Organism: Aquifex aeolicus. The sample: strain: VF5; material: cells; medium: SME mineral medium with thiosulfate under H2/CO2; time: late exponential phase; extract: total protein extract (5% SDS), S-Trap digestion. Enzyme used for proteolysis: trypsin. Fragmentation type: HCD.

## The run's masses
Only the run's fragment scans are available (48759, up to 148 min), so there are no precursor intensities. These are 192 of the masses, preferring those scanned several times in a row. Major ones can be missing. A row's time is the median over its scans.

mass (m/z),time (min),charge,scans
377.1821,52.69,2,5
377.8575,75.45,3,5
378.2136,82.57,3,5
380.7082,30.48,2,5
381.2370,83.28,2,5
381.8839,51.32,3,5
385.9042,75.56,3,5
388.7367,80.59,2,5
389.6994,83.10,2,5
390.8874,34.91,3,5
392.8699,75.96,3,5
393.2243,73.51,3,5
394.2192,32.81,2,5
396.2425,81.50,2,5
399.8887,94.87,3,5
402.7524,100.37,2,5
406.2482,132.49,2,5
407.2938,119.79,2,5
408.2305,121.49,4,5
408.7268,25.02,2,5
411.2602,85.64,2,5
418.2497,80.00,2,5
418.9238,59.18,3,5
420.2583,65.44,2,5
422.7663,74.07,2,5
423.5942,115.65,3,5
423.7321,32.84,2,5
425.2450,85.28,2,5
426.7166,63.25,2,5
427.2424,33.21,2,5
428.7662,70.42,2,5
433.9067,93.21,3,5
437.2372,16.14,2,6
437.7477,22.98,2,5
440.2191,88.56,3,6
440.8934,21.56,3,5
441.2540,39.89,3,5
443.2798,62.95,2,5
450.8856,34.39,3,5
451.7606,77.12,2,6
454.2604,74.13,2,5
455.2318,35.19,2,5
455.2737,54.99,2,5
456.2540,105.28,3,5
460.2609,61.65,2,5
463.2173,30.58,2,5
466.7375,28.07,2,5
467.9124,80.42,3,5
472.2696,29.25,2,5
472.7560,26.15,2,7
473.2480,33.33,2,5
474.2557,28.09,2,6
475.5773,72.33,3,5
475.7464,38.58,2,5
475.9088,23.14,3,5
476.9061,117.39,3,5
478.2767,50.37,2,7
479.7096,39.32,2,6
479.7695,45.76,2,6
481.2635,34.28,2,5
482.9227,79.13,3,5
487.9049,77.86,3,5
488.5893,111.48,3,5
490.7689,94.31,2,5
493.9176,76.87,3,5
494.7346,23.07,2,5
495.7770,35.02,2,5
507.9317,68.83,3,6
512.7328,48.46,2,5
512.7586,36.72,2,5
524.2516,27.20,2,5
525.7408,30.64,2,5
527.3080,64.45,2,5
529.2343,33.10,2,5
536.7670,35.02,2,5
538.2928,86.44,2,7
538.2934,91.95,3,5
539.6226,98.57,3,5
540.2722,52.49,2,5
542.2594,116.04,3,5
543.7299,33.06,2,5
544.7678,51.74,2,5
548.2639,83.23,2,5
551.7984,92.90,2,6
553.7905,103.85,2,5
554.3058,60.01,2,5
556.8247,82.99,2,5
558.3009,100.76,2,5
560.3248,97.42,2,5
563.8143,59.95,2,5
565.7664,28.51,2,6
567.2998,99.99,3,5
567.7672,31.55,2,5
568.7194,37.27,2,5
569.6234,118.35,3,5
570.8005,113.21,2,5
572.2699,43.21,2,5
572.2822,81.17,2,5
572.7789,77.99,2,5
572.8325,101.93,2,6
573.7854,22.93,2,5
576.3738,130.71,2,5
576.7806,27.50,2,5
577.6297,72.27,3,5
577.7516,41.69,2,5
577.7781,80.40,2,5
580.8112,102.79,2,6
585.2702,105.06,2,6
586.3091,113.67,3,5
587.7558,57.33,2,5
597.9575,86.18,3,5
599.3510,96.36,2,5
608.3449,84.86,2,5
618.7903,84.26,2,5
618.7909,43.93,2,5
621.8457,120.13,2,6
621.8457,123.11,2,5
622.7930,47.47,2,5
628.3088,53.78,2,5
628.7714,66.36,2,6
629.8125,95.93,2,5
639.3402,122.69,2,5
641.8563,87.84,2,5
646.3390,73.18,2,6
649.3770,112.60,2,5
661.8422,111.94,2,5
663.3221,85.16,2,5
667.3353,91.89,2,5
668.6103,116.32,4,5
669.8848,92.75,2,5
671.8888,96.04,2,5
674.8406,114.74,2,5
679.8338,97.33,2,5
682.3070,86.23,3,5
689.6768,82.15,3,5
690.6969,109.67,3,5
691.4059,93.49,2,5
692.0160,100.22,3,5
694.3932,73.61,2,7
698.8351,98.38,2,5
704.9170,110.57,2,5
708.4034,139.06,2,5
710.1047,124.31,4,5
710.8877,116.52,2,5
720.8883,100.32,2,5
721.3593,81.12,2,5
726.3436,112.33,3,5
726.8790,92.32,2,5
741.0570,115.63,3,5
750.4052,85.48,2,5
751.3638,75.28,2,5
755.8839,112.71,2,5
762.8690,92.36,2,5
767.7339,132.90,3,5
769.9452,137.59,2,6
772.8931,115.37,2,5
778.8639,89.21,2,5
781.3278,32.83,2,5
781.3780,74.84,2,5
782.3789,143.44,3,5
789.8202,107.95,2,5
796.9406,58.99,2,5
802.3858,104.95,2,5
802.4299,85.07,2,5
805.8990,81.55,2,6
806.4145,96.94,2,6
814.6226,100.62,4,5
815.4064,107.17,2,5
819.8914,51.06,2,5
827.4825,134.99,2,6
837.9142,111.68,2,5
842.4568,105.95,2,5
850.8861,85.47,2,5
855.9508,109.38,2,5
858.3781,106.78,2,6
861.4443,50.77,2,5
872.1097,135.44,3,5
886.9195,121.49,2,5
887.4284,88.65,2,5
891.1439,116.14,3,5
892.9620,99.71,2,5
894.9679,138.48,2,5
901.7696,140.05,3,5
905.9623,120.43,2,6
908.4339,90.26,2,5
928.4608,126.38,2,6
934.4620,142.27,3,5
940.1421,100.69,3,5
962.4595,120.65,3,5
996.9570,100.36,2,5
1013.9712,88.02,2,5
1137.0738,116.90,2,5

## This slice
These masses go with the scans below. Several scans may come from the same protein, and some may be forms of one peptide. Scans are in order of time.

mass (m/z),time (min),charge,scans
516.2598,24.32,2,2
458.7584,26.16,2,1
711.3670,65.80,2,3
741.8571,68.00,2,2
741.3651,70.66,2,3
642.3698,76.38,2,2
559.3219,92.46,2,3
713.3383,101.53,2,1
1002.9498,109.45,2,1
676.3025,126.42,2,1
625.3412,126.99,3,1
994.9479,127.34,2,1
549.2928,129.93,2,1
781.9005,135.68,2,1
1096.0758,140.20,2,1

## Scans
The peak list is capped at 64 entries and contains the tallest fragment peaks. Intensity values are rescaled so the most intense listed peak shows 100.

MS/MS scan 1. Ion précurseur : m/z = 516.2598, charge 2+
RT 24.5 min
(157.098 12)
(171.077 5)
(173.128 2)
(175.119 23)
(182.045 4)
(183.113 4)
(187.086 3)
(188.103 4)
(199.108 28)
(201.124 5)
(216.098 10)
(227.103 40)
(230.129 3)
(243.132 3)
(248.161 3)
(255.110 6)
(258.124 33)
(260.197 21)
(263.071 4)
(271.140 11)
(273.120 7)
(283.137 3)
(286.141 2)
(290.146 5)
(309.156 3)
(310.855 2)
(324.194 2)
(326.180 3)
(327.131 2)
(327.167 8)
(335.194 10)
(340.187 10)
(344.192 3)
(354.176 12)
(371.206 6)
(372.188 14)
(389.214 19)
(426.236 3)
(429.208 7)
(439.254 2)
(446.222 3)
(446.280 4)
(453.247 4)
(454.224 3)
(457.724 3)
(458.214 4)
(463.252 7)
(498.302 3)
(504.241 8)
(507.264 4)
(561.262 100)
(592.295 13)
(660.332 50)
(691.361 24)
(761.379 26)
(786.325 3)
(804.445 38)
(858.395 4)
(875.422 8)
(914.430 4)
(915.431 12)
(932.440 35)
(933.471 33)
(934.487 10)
Identified fragments: y1 +R 175.119 | y2 +D 290.146 | y3 +V 389.214 | y4 +D 504.241 | y5 +G 561.262 | y6 +V 660.332 | y7 +T 761.379 | y8 +N 875.422 | y9 +G 932.440 | b2 +VG 157.098 | b3 +N 271.140 | b4 +T 372.188 | y2-NH3 273.120 | y3-H2O 371.206 | y8-NH3 858.395 | y8-H2O^2 429.208 | y9-H2O 914.430 | y9-H2O^2 457.724 | y9-NH3^2 458.214 | b4-H2O 354.176 | b5-H2O 453.247 | a4 344.192 | int(TV-CO) 173.128 | int(TV-H2O) 183.113 | int(NT-CO) 188.103 | int(TV) 201.124 | int(NT) 216.098
Sequence: VGNTVGDVDR [99%]
Source protein: Xaa-pro dipeptidase (pepQ, O67493)

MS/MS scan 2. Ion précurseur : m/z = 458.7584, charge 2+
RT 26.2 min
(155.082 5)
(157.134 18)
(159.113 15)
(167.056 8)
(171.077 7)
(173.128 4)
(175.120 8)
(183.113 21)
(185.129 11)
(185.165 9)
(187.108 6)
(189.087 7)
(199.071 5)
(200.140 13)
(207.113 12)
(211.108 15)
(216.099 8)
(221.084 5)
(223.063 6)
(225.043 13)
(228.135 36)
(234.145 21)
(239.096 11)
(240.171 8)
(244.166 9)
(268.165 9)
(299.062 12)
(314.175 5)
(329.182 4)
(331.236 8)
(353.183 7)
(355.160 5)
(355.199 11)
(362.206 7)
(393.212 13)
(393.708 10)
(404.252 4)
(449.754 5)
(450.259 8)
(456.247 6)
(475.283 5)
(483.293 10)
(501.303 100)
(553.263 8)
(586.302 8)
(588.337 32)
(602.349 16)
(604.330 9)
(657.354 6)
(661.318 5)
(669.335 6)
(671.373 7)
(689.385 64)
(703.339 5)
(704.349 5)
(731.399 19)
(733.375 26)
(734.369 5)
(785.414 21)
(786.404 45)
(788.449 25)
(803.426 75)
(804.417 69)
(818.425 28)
Identified fragments: y2 +SK 234.145 | y4 +GI 404.252 | y5 +P 501.303 | y6 +S 588.337 | y7 +T 689.385 | y8 +N 803.426 | b2 +IN 228.135 | b3 +T 329.182 | y5-H2O 483.293 | y7-H2O 671.373 | y8-H2O 785.414 | y8-NH3 786.404 | y8-H2O^2 393.212 | y8-NH3^2 393.708 | b2-NH3 211.108 | b6-NH3 553.263 | a2 200.140 | p-H2O^2 449.754 | int(PG) 155.082 | int(TS-H2O) 171.077 | int(TS) 189.087 | int(NT) 216.099 | int(PGI) 268.165 | int(SPGI) 355.199
Sequence: INTSPGISK [99%]
Source protein: Sulphur oxidation protein SoxZ domain-containing protein (aq_1809, O67674)

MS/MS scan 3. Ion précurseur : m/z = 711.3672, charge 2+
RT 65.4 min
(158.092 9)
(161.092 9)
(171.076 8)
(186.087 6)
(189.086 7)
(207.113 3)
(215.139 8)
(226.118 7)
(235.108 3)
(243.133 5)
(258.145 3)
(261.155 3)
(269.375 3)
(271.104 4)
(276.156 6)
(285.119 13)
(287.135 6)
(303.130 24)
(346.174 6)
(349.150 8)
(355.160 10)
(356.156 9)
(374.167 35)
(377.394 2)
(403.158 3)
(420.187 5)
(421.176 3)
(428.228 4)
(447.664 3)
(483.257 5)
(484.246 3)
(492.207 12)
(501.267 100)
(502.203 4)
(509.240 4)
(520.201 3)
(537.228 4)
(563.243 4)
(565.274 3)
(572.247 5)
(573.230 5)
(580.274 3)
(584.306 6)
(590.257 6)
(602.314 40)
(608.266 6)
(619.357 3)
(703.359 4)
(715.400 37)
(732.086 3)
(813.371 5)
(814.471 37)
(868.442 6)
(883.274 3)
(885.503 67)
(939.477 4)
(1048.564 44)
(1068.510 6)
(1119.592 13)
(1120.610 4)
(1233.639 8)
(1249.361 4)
Identified fragments: y2 +EK 276.156 | y4 +PQ 501.267 | y5 +T 602.314 | y6 +I 715.400 | y7 +V 814.471 | y8 +A 885.503 | y9 +Y 1048.564 | y10 +A 1119.592 | y11 +N 1233.639 | b2 +ST 189.086 | b3 +N 303.130 | b4 +A 374.167 | b5 +Y 537.228 | b6 +A 608.266 | y2-H2O 258.145 | y4-H2O 483.257 | y4-NH3 484.246 | y5-H2O 584.306 | b2-H2O 171.076 | b3-H2O 285.119 | b4-H2O 356.156 | b5-NH3 520.201 | b6-H2O 590.257 | a2 161.092 | a4 346.174 | a6 580.274 | int(NA-CO) 158.092 | int(NA) 186.087 | int(AY-CO) 207.113 | int(IT) 215.139 | int(PQ) 226.118 | int(AY) 235.108 | int(TNA) 287.135 | int(NAY) 349.150 | int(PQE) 355.160 | int(NAYA) 420.187
Sequence: STNAYAVITPQEK [99%]
Source protein: Xaa-pro dipeptidase (pepQ, O67493)

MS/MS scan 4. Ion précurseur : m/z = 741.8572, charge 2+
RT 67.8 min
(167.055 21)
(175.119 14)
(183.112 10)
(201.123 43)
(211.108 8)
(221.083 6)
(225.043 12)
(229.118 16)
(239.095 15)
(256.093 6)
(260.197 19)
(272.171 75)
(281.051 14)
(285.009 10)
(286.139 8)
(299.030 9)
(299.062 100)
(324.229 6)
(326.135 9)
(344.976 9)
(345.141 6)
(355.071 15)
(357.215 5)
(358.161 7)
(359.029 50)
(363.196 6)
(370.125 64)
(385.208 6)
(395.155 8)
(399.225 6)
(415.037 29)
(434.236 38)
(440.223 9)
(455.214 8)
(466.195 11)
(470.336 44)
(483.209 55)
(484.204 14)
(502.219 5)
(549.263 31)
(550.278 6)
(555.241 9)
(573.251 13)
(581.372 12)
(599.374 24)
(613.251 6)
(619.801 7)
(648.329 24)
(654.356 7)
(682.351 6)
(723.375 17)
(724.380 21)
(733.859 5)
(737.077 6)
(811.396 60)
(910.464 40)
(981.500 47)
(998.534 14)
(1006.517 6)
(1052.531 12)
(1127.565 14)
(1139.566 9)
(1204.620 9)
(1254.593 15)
Identified fragments: y1 +R 175.119 | y3 +ST 363.196 | y4 +A 434.236 | y5 +N(deam) 549.263 | y6 +V 648.329 | y7 +Y 811.396 | y8 +V 910.464 | y9 +A 981.500 | y10 +A 1052.531 | y11 +S 1139.566 | y12 +D 1254.593 | b2 +EV 229.118 | b5 +DSA 502.219 | b6 +A 573.251 | b2-H2O 211.108 | b3-H2O 326.135 | b5-H2O 484.204 | b6-H2O 555.241 | a2 201.123 | int(VN(deam)A) 286.139 | int(DSAA) 345.141
Sequence: EVDSAAVYVN(deam)ASTR [99%]
Source protein: Gamma-glutamyl phosphate reductase (proA, O67166)

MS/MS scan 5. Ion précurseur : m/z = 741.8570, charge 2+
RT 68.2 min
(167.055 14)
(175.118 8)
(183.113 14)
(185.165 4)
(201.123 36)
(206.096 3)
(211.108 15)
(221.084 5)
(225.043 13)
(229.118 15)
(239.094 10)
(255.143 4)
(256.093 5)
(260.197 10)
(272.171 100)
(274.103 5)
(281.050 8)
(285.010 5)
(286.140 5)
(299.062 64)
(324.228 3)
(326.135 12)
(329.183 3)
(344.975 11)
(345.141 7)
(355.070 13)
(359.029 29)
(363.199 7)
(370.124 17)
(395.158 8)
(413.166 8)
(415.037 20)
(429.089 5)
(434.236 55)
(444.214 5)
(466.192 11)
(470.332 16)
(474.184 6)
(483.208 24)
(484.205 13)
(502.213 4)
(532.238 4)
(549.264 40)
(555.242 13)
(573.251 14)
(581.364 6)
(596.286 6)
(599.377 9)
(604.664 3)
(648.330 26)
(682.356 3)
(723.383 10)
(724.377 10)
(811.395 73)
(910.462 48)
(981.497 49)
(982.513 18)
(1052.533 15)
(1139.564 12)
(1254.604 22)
Same precursor as scan 4 and at about the same time. Shared peaks include scan 4's y5, y6, y7, y8, y9, y10, y11 and y12.
Identified fragments: y1 +R 175.118 | y3 +ST 363.199 | y4 +A 434.236 | y5 +N(deam) 549.264 | y6 +V 648.330 | y7 +Y 811.395 | y8 +V 910.462 | y9 +A 981.497 | y10 +A 1052.533 | y11 +S 1139.564 | y12 +D 1254.604 | b2 +EV 229.118 | b5 +DSA 502.213 | b6 +A 573.251 | y5-NH3 532.238 | b2-H2O 211.108 | b3-H2O 326.135 | b4-H2O 413.166 | b5-H2O 484.205 | b6-H2O 555.242 | a2 201.123 | int(DSA-H2O) 256.093 | int(DSA) 274.103 | int(VN(deam)A) 286.140 | int(SAAV) 329.183 | int(DSAA) 345.141
Sequence: EVDSAAVYVN(deam)ASTR [99%]
Source protein: Gamma-glutamyl phosphate reductase (proA, O67166)

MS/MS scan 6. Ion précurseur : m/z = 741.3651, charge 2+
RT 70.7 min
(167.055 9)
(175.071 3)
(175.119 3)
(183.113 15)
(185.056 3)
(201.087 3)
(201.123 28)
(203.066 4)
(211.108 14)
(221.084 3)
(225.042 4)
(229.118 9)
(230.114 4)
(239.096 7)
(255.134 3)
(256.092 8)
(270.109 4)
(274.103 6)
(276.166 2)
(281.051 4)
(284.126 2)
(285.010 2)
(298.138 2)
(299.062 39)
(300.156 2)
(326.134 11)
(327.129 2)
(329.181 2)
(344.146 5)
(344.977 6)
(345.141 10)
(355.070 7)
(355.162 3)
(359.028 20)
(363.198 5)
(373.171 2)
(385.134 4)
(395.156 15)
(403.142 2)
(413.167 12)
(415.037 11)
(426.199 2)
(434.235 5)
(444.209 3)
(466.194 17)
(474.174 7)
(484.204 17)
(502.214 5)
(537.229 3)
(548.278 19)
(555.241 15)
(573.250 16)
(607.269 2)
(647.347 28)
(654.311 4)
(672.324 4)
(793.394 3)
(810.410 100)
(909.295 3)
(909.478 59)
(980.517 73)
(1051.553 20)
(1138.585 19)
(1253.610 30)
Against scan 5, the neutral mass is about 0.98 Da lighter. Recurring here: scan 5's b2, b5, b6, y1, y3 and y4. Shifted by that mass: that scan's y5 to 548.278, y6 to 647.347, y7 to 810.410, y8 to 909.478, y9 to 980.517.
Identified fragments: y1 +R 175.119 | y2 +T 276.166 | y3 +S 363.198 | y4 +A 434.235 | y5 +N 548.278 | y6 +V 647.347 | y7 +Y 810.410 | y8 +V 909.478 | y9 +A 980.517 | y10 +A 1051.553 | y11 +S 1138.585 | y12 +D 1253.610 | b2 +EV 229.118 | b3 +D 344.146 | b5 +SA 502.214 | b6 +A 573.250 | b7 +V 672.324 | b2-H2O 211.108 | b3-H2O 326.134 | b4-H2O 413.167 | b5-H2O 484.204 | b6-H2O 555.241 | b7-H2O 654.311 | a2 201.123 | int(DS-CO) 175.071 | int(DS-H2O) 185.056 | int(DS) 203.066 | int(SAA) 230.114 | int(DSA-H2O) 256.092 | int(DSA) 274.103 | int(SAAV) 329.181 | int(DSAA) 345.141 | int(VDSA) 373.171
Sequence: EVDSAAVYVNASTR [99%]
Source protein: Gamma-glutamyl phosphate reductase (proA, O67166)

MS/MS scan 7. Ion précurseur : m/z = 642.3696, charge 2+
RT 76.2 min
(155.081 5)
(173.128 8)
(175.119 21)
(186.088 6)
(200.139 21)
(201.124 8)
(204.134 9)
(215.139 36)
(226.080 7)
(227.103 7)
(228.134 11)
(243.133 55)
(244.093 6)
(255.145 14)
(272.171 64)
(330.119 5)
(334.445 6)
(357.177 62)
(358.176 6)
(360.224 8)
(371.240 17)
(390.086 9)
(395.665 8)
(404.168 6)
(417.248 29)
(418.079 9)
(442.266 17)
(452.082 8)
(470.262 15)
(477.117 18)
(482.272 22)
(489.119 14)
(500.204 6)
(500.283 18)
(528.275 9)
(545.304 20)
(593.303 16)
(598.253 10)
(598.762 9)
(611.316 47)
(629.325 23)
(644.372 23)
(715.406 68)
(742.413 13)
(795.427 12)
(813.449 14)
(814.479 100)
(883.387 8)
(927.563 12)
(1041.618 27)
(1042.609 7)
Identified fragments: y2 +GK 204.134 | y4 +GV 360.224 | y5 +G 417.248 | y6 +Q 545.304 | y7 +V 644.372 | y8 +A 715.406 | y9 +V 814.479 | y10 +I 927.563 | y11 +N 1041.618 | b2 +LE 243.133 | b3 +N 357.177 | b4 +I 470.262 | y6-NH3 528.275 | a2 215.139 | a4 442.266 | int(QG) 186.088 | int(NI-CO) 200.139 | int(NI) 228.134 | int(EN) 244.093
Sequence: LENIVAVQGGVGK [99%]
Source protein: Xaa-pro dipeptidase (pepQ, O67493)

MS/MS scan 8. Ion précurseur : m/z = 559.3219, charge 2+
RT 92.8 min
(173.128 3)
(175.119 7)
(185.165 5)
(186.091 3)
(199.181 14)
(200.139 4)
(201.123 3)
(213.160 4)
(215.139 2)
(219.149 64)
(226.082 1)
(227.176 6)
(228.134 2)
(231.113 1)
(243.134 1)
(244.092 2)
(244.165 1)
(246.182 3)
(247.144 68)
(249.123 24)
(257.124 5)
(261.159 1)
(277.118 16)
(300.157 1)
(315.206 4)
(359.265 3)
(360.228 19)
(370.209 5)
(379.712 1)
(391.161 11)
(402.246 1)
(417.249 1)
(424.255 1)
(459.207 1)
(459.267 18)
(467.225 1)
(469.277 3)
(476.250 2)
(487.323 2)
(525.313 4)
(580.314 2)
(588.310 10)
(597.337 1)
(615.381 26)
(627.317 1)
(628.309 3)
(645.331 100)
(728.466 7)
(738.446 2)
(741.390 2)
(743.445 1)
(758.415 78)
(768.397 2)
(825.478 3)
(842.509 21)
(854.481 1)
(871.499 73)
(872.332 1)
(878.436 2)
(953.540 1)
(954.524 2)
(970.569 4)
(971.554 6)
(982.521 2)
Identified fragments: y1 +R 175.119 | y3 +QV 402.246 | y4 +G 459.267 | y5 +E 588.310 | y6 +G 645.331 | y7 +L 758.415 | y7^2 379.712 | y8 +I 871.499 | y9 +V 970.569 | b2 +FV 247.144 | b3 +I 360.228 | y6-H2O 627.317 | y6-NH3 628.309 | y7-NH3 741.390 | y8-NH3 854.481 | y9-NH3 953.540 | a2 219.149 | int(VI-CO) 185.165 | int(IL-CO) 199.181 | int(QV-CO) 200.139 | int(VI) 213.160 | int(GEG-H2O) 226.082 | int(IL) 227.176 | int(QV) 228.134 | int(GEG) 244.092 | int(LGE) 300.157
Sequence: FVILGEGQVR [99%]
Source protein: Gamma-glutamyl phosphate reductase (proA, O67166)
Probably mixed in: FENIGAQLVK [z=2] - y2 246.182 | b2 277.118 | y3 359.265 | b3 391.161 | y4 487.323 | y6 615.381 | y7 728.466 | y8 842.509 | y9 971.554

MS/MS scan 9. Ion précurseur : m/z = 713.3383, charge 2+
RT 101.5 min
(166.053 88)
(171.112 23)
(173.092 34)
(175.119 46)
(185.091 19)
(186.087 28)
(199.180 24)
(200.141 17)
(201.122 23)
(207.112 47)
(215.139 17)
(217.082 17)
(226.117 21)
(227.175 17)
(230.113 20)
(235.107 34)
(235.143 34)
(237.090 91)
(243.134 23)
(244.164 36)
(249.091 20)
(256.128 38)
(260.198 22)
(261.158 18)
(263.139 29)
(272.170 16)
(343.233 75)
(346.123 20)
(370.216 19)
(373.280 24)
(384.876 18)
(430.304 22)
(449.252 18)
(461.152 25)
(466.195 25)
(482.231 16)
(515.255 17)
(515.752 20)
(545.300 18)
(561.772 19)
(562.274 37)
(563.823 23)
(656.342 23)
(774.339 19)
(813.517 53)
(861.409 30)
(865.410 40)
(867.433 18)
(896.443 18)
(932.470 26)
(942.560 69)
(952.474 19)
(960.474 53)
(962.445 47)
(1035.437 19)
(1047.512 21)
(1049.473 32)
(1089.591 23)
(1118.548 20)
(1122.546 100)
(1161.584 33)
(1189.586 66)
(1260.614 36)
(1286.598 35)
Identified fragments: none
Sequence: no confident match
A peptide near this m/z would explain some peaks: YATM(ox)EGLNVGLIK [z=2] - b2 235.107 | y2 260.198 | y3 373.280 | y4 430.304 | y8 813.517 | y9 942.560 | y10 1089.591

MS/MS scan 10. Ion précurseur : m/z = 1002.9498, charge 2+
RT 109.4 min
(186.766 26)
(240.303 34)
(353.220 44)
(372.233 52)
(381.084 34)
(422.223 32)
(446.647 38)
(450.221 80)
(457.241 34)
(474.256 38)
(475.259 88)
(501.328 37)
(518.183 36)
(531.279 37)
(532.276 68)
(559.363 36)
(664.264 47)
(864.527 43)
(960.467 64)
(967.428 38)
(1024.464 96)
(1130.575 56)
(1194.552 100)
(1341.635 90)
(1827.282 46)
Identified fragments: y4 450.221 | y9 967.428 | y10 +G 1024.464 | y12 +GL 1194.552 | y13 +F 1341.635 | b6 664.264 | y10-CH4SO 960.467 | y12-CH4SO 1130.575 | b5-NH3 518.183
Sequence: FTDGNEFGLGAEM(ox)GISTDK [90%]
Source protein: Gamma-glutamyl phosphate reductase (proA, O67166)

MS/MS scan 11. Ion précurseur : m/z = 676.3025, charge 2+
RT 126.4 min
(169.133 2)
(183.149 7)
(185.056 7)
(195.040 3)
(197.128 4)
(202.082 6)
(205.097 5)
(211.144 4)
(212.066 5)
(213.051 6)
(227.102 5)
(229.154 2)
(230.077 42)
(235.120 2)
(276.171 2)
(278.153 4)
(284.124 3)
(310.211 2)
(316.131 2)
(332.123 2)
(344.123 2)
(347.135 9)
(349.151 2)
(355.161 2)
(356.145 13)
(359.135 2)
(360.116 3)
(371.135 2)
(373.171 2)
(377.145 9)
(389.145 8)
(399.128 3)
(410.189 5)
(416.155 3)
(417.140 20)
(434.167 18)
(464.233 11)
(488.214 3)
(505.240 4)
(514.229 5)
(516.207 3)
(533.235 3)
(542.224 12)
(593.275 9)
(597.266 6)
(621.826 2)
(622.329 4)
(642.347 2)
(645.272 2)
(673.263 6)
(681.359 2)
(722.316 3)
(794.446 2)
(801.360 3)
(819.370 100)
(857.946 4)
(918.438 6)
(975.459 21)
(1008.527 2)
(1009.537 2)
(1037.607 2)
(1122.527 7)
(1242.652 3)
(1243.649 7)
Identified fragments: y2 +MK 278.153 | y3 +W 464.233 | y4 +E 593.275 | y5 +E 722.316 | y6 +P 819.370 | y6^2 410.189 | y7 +V 918.438 | y8 +G 975.459 | y9 +F 1122.527 | b2 +DN 230.077 | b3 +F 377.145 | b4 +G 434.167 | b5 +V 533.235 | y6-H2O 801.360 | b2-H2O 212.066 | b2-NH3 213.051 | b3-H2O 359.135 | b3-NH3 360.116 | b4-H2O 416.155 | b4-NH3 417.140 | b5-NH3 516.207 | a2 202.082 | a3 349.151 | a5 505.240 | int(VP-CO) 169.133 | int(VP) 197.128 | int(FG) 205.097 | int(PE) 227.102 | int(EW) 316.131 | int(PEE) 356.145 | int(PEEW) 542.224 | int(PEEWM) 673.263
Sequence: DNFGVPEEWMK [99%]
Source protein: Gamma-glutamyl phosphate reductase (proA, O67166)

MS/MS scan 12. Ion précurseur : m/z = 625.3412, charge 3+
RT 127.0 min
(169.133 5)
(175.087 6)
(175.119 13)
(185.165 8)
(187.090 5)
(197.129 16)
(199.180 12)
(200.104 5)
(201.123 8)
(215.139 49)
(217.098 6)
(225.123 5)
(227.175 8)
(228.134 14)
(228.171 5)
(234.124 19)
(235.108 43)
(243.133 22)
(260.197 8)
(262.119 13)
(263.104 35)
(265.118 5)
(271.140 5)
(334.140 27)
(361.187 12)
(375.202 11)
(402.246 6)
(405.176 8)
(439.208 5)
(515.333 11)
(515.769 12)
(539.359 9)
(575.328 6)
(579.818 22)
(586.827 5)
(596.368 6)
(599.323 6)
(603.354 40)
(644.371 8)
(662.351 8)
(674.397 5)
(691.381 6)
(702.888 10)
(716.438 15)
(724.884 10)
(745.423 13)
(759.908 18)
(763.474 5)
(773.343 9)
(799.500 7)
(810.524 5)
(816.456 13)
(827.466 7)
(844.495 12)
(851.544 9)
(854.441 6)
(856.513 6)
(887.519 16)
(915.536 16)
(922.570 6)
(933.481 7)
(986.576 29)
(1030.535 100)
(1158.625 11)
Identified fragments: y1 +R 175.119 | y3 +QV 402.246 | y4 +L 515.333 | y5 +E 644.371 | y6 +T 745.423 | y8 +GM 933.481 | y9 +P 1030.535 | y9^2 515.769 | y10 +K 1158.625 | y10^2 579.818 | y12^2 +FV 702.888 | y13^2 +N 759.908 | y14^2 +L 816.456 | b2 +EL 243.133 | b7 844.495 | b2-H2O 225.123 | b5-H2O 599.323 | b7-NH3 827.466 | a2 215.139 | int(LL-CO) 199.180 | int(LL) 227.175 | int(LN) 228.134 | int(VK) 228.171 | int(NF-CO) 234.124 | int(NF) 262.119 | int(NFV) 361.187 | int(LNF) 375.202
Sequence: ELLNFVKPGMTELQVR [90%]
Source protein: Xaa-pro dipeptidase (pepQ, O67493)

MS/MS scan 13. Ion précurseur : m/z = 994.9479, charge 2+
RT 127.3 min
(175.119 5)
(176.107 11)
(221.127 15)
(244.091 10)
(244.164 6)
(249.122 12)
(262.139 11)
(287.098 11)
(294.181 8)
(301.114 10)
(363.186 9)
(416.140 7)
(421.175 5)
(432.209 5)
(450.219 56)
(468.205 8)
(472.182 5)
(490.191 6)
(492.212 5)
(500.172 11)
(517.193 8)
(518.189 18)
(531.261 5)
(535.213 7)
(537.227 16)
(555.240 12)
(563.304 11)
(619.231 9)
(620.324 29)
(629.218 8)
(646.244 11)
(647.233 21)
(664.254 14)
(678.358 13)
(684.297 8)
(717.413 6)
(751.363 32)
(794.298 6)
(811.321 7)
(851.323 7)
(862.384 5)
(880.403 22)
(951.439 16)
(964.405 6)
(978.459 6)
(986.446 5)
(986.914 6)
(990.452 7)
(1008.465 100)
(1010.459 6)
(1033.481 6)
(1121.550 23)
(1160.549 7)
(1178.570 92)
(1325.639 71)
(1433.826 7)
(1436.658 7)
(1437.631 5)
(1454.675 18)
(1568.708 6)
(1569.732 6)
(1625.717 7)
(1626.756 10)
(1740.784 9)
Against scan 10, this peptide measures about 16.00 Da lighter. Shared peaks include that scan's b6 and y4. Moved by the same mass: scan 10's y9 to 951.439, y10 to 1008.465, y12 to 1178.570, y13 to 1325.639.
Identified fragments: y2 +DK 262.139 | y3 +T 363.186 | y4 +S 450.219 | y5 +I 563.304 | y6 +G 620.324 | y7 +M 751.363 | y8 +E 880.403 | y9 +A 951.439 | y10 +G 1008.465 | y11 +L 1121.550 | y12 +G 1178.570 | y13 +F 1325.639 | y14 +E 1454.675 | y15 +N 1568.708 | y17 +DG 1740.784 | b2 +FT 249.122 | b4 +DG 421.175 | b5 +N 535.213 | b6 +E 664.254 | b7 +F 811.321 | y4-H2O 432.209 | y8-H2O 862.384 | y10-H2O 990.452 | y12-H2O 1160.549 | y14-H2O 1436.658 | y14-NH3 1437.631 | b5-NH3 518.189 | b6-H2O 646.244 | b6-NH3 647.233 | b7-NH3 794.298 | b8-NH3 851.323 | b9-NH3 964.405 | a2 221.127 | p-NH3^2 986.446 | int(NE) 244.091 | int(DGN) 287.098 | int(GNE) 301.114 | int(DGNE) 416.140
Sequence: FTDGNEFGLGAEMGISTDK [99%]
Source protein: Gamma-glutamyl phosphate reductase (proA, O67166)

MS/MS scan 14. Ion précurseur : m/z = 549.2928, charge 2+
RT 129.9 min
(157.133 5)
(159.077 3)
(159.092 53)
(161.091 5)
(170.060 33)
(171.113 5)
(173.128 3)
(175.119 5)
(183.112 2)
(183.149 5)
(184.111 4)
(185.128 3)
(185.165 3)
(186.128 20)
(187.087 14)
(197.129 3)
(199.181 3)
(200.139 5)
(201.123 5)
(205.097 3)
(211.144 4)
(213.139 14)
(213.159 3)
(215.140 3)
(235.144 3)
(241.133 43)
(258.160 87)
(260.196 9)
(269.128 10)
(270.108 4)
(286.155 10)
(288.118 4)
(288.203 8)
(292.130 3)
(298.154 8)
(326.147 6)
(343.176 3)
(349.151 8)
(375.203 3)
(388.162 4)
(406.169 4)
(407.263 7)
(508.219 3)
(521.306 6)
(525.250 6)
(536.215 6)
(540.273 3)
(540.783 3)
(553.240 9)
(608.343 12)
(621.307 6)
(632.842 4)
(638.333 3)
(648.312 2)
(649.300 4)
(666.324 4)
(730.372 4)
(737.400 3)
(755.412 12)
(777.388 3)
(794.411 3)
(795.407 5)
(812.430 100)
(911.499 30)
Identified fragments: y2 +LK 260.196 | y3 +F 407.263 | y4 +N 521.306 | y5 +S 608.343 | y6 +F 755.412 | y7 +G 812.430 | y8 +V 911.499 | b2 +WV 286.155 | b3 +G 343.176 | y6-H2O 737.400 | y7-H2O 794.411 | y7-NH3 795.407 | a2 258.160 | p-NH3^2 540.783 | int(GF) 205.097 | int(GFS) 292.130 | int(FSN) 349.151 | int(NFL) 375.203 | int(GFSN) 406.169 | W immonium 159.092
Sequence: WVGFSNFLK [99%]
Source protein: Xaa-pro dipeptidase (pepQ, O67493)

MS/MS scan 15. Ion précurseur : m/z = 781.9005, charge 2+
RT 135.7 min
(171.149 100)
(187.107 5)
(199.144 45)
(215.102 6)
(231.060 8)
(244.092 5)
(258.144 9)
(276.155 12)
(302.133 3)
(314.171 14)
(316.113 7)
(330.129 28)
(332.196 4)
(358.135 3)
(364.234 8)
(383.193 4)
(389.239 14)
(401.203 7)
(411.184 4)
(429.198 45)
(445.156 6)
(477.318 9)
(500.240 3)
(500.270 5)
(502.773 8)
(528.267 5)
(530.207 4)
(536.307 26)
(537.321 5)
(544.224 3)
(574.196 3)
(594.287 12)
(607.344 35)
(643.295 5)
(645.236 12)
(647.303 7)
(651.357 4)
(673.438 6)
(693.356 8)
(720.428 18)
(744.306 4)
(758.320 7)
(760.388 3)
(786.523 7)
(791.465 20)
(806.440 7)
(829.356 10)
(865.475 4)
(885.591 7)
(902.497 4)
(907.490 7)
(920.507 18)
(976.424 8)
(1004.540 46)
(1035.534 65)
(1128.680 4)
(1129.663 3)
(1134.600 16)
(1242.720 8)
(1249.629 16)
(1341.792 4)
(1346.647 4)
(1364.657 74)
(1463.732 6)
Identified fragments: y2 +EK 276.155 | y3 +I 389.239 | y4 +F 536.307 | y5 +A 607.344 | y6 +I 720.428 | y7 +A 791.465 | y8 +E 920.507 | y9 +D 1035.534 | y10 +V 1134.600 | y11 +D 1249.629 | y12 +D 1364.657 | y13 +V 1463.732 | b2 +VV 199.144 | b3 +D 314.171 | b4 +D 429.198 | b5 +V 528.267 | b6 +D 643.295 | y2-H2O 258.144 | y8-H2O 902.497 | y12-H2O 1346.647 | b4-H2O 411.184 | a2 171.149 | a4 401.203 | a5 500.270 | int(VD-CO) 187.107 | int(VD) 215.102 | int(DD) 231.060 | int(DEA) 316.113 | int(VDD) 330.129 | int(IAF) 332.196 | int(DDVD) 445.156
Sequence: VVDDVDEAIAFIEK [99%]
Source protein: Gamma-glutamyl phosphate reductase (proA, O67166)
Probably mixed in: LIHLPVIVGGENVPTLVGGEGFK [z=3] - b3 364.234 | b4 477.318 | y6 594.287 | b6 673.438 | y7 693.356 | b7 786.523 | y8 806.440 | b8 885.591 | y9 907.490 | y10 1004.540 | b11 1128.680 | b12 1242.720 | b13 1341.792

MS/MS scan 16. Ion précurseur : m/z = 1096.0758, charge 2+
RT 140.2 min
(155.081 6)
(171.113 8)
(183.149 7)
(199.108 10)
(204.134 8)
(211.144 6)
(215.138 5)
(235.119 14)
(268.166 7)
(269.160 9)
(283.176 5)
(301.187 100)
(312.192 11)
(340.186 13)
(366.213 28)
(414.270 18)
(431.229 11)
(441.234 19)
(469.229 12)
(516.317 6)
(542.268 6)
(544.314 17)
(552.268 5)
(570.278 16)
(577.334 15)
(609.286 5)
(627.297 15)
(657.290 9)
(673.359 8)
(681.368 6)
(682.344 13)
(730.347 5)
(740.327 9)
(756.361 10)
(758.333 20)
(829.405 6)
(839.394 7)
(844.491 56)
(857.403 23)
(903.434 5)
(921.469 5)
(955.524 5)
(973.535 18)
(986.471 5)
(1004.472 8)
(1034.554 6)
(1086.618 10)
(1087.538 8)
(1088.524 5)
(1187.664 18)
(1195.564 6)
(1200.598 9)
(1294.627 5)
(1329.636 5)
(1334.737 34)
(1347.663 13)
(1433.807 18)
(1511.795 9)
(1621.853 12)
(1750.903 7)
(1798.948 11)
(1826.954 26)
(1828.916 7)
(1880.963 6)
Identified fragments: y2 +GK 204.134 | y3 +P 301.187 | y4 +L 414.270 | y5 +Y 577.334 | y8 +PGI 844.491 | y9 +E 973.535 | y10 +I 1086.618 | y11 +T 1187.664 | y12 +F 1334.737 | y13 +V 1433.807 | y15 +GM 1621.853 | y16 +E 1750.903 | b2 +TP 199.108 | b3 +I 312.192 | b4 +E 441.234 | b5 +E 570.278 | b6 +G 627.297 | b7 +M 758.333 | b8 +V 857.403 | b9 +F 1004.472 | y3-H2O 283.176 | y9-H2O 955.524 | b5-H2O 552.268 | b6-H2O 609.286 | b7-H2O 740.327 | b8-H2O 839.394 | b9-H2O 986.471 | b11-H2O 1200.598 | b12-H2O 1329.636 | a2 171.113 | a7 730.347 | a8 829.405 | int(PG) 155.081 | int(PI-CO) 183.149 | int(PI) 211.144 | int(TI) 215.138 | int(PGI) 268.166 | int(PIE) 340.186 | int(PGIY) 431.229 | int(PIEE) 469.229 | int(PGIYL) 544.314 | int(PIEEGM) 657.290
Sequence: TPIEEGMVFTIEPGIYLPGK [99%]
Source protein: Xaa-pro dipeptidase (pepQ, O67493)

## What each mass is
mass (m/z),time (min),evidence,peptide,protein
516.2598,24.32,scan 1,VGNTVGDVDR,pepQ
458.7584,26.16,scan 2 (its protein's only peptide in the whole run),INTSPGISK,Sulphur oxidation protein SoxZ domain-containing protein (O67674) (rests on one peptide)
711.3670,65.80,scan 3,STNAYAVITPQEK,pepQ
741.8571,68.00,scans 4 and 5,EVDSAAVYVN(deam)ASTR,proA
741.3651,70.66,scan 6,EVDSAAVYVNASTR,proA
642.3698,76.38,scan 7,LENIVAVQGGVGK,pepQ
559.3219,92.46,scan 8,FVILGEGQVR,proA
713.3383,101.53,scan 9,unknown,-
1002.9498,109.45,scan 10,FTDGNEFGLGAEM(ox)GISTDK,proA
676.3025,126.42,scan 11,DNFGVPEEWMK,proA
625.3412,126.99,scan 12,ELLNFVKPGMTELQVR,pepQ
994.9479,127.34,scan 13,FTDGNEFGLGAEMGISTDK,proA
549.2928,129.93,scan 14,WVGFSNFLK,pepQ
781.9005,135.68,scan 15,VVDDVDEAIAFIEK,proA
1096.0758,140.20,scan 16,TPIEEGMVFTIEPGIYLPGK,pepQ

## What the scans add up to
- Scans 1, 3, 7, 12, 14 and 16: 6 peptides of Xaa-pro dipeptidase (pepQ, O67493). These scans cover residues 34-46, 112-120, 147-162, 255-264, 306-325 and 330-342 of its 354 residues.
- Scans 4, 5, 6, 8, 10, 11, 13 and 15: 5 peptides of Gamma-glutamyl phosphate reductase (proA, O67166). These scans cover residues 328-341, 364-396 and 413-433 of its 435 residues.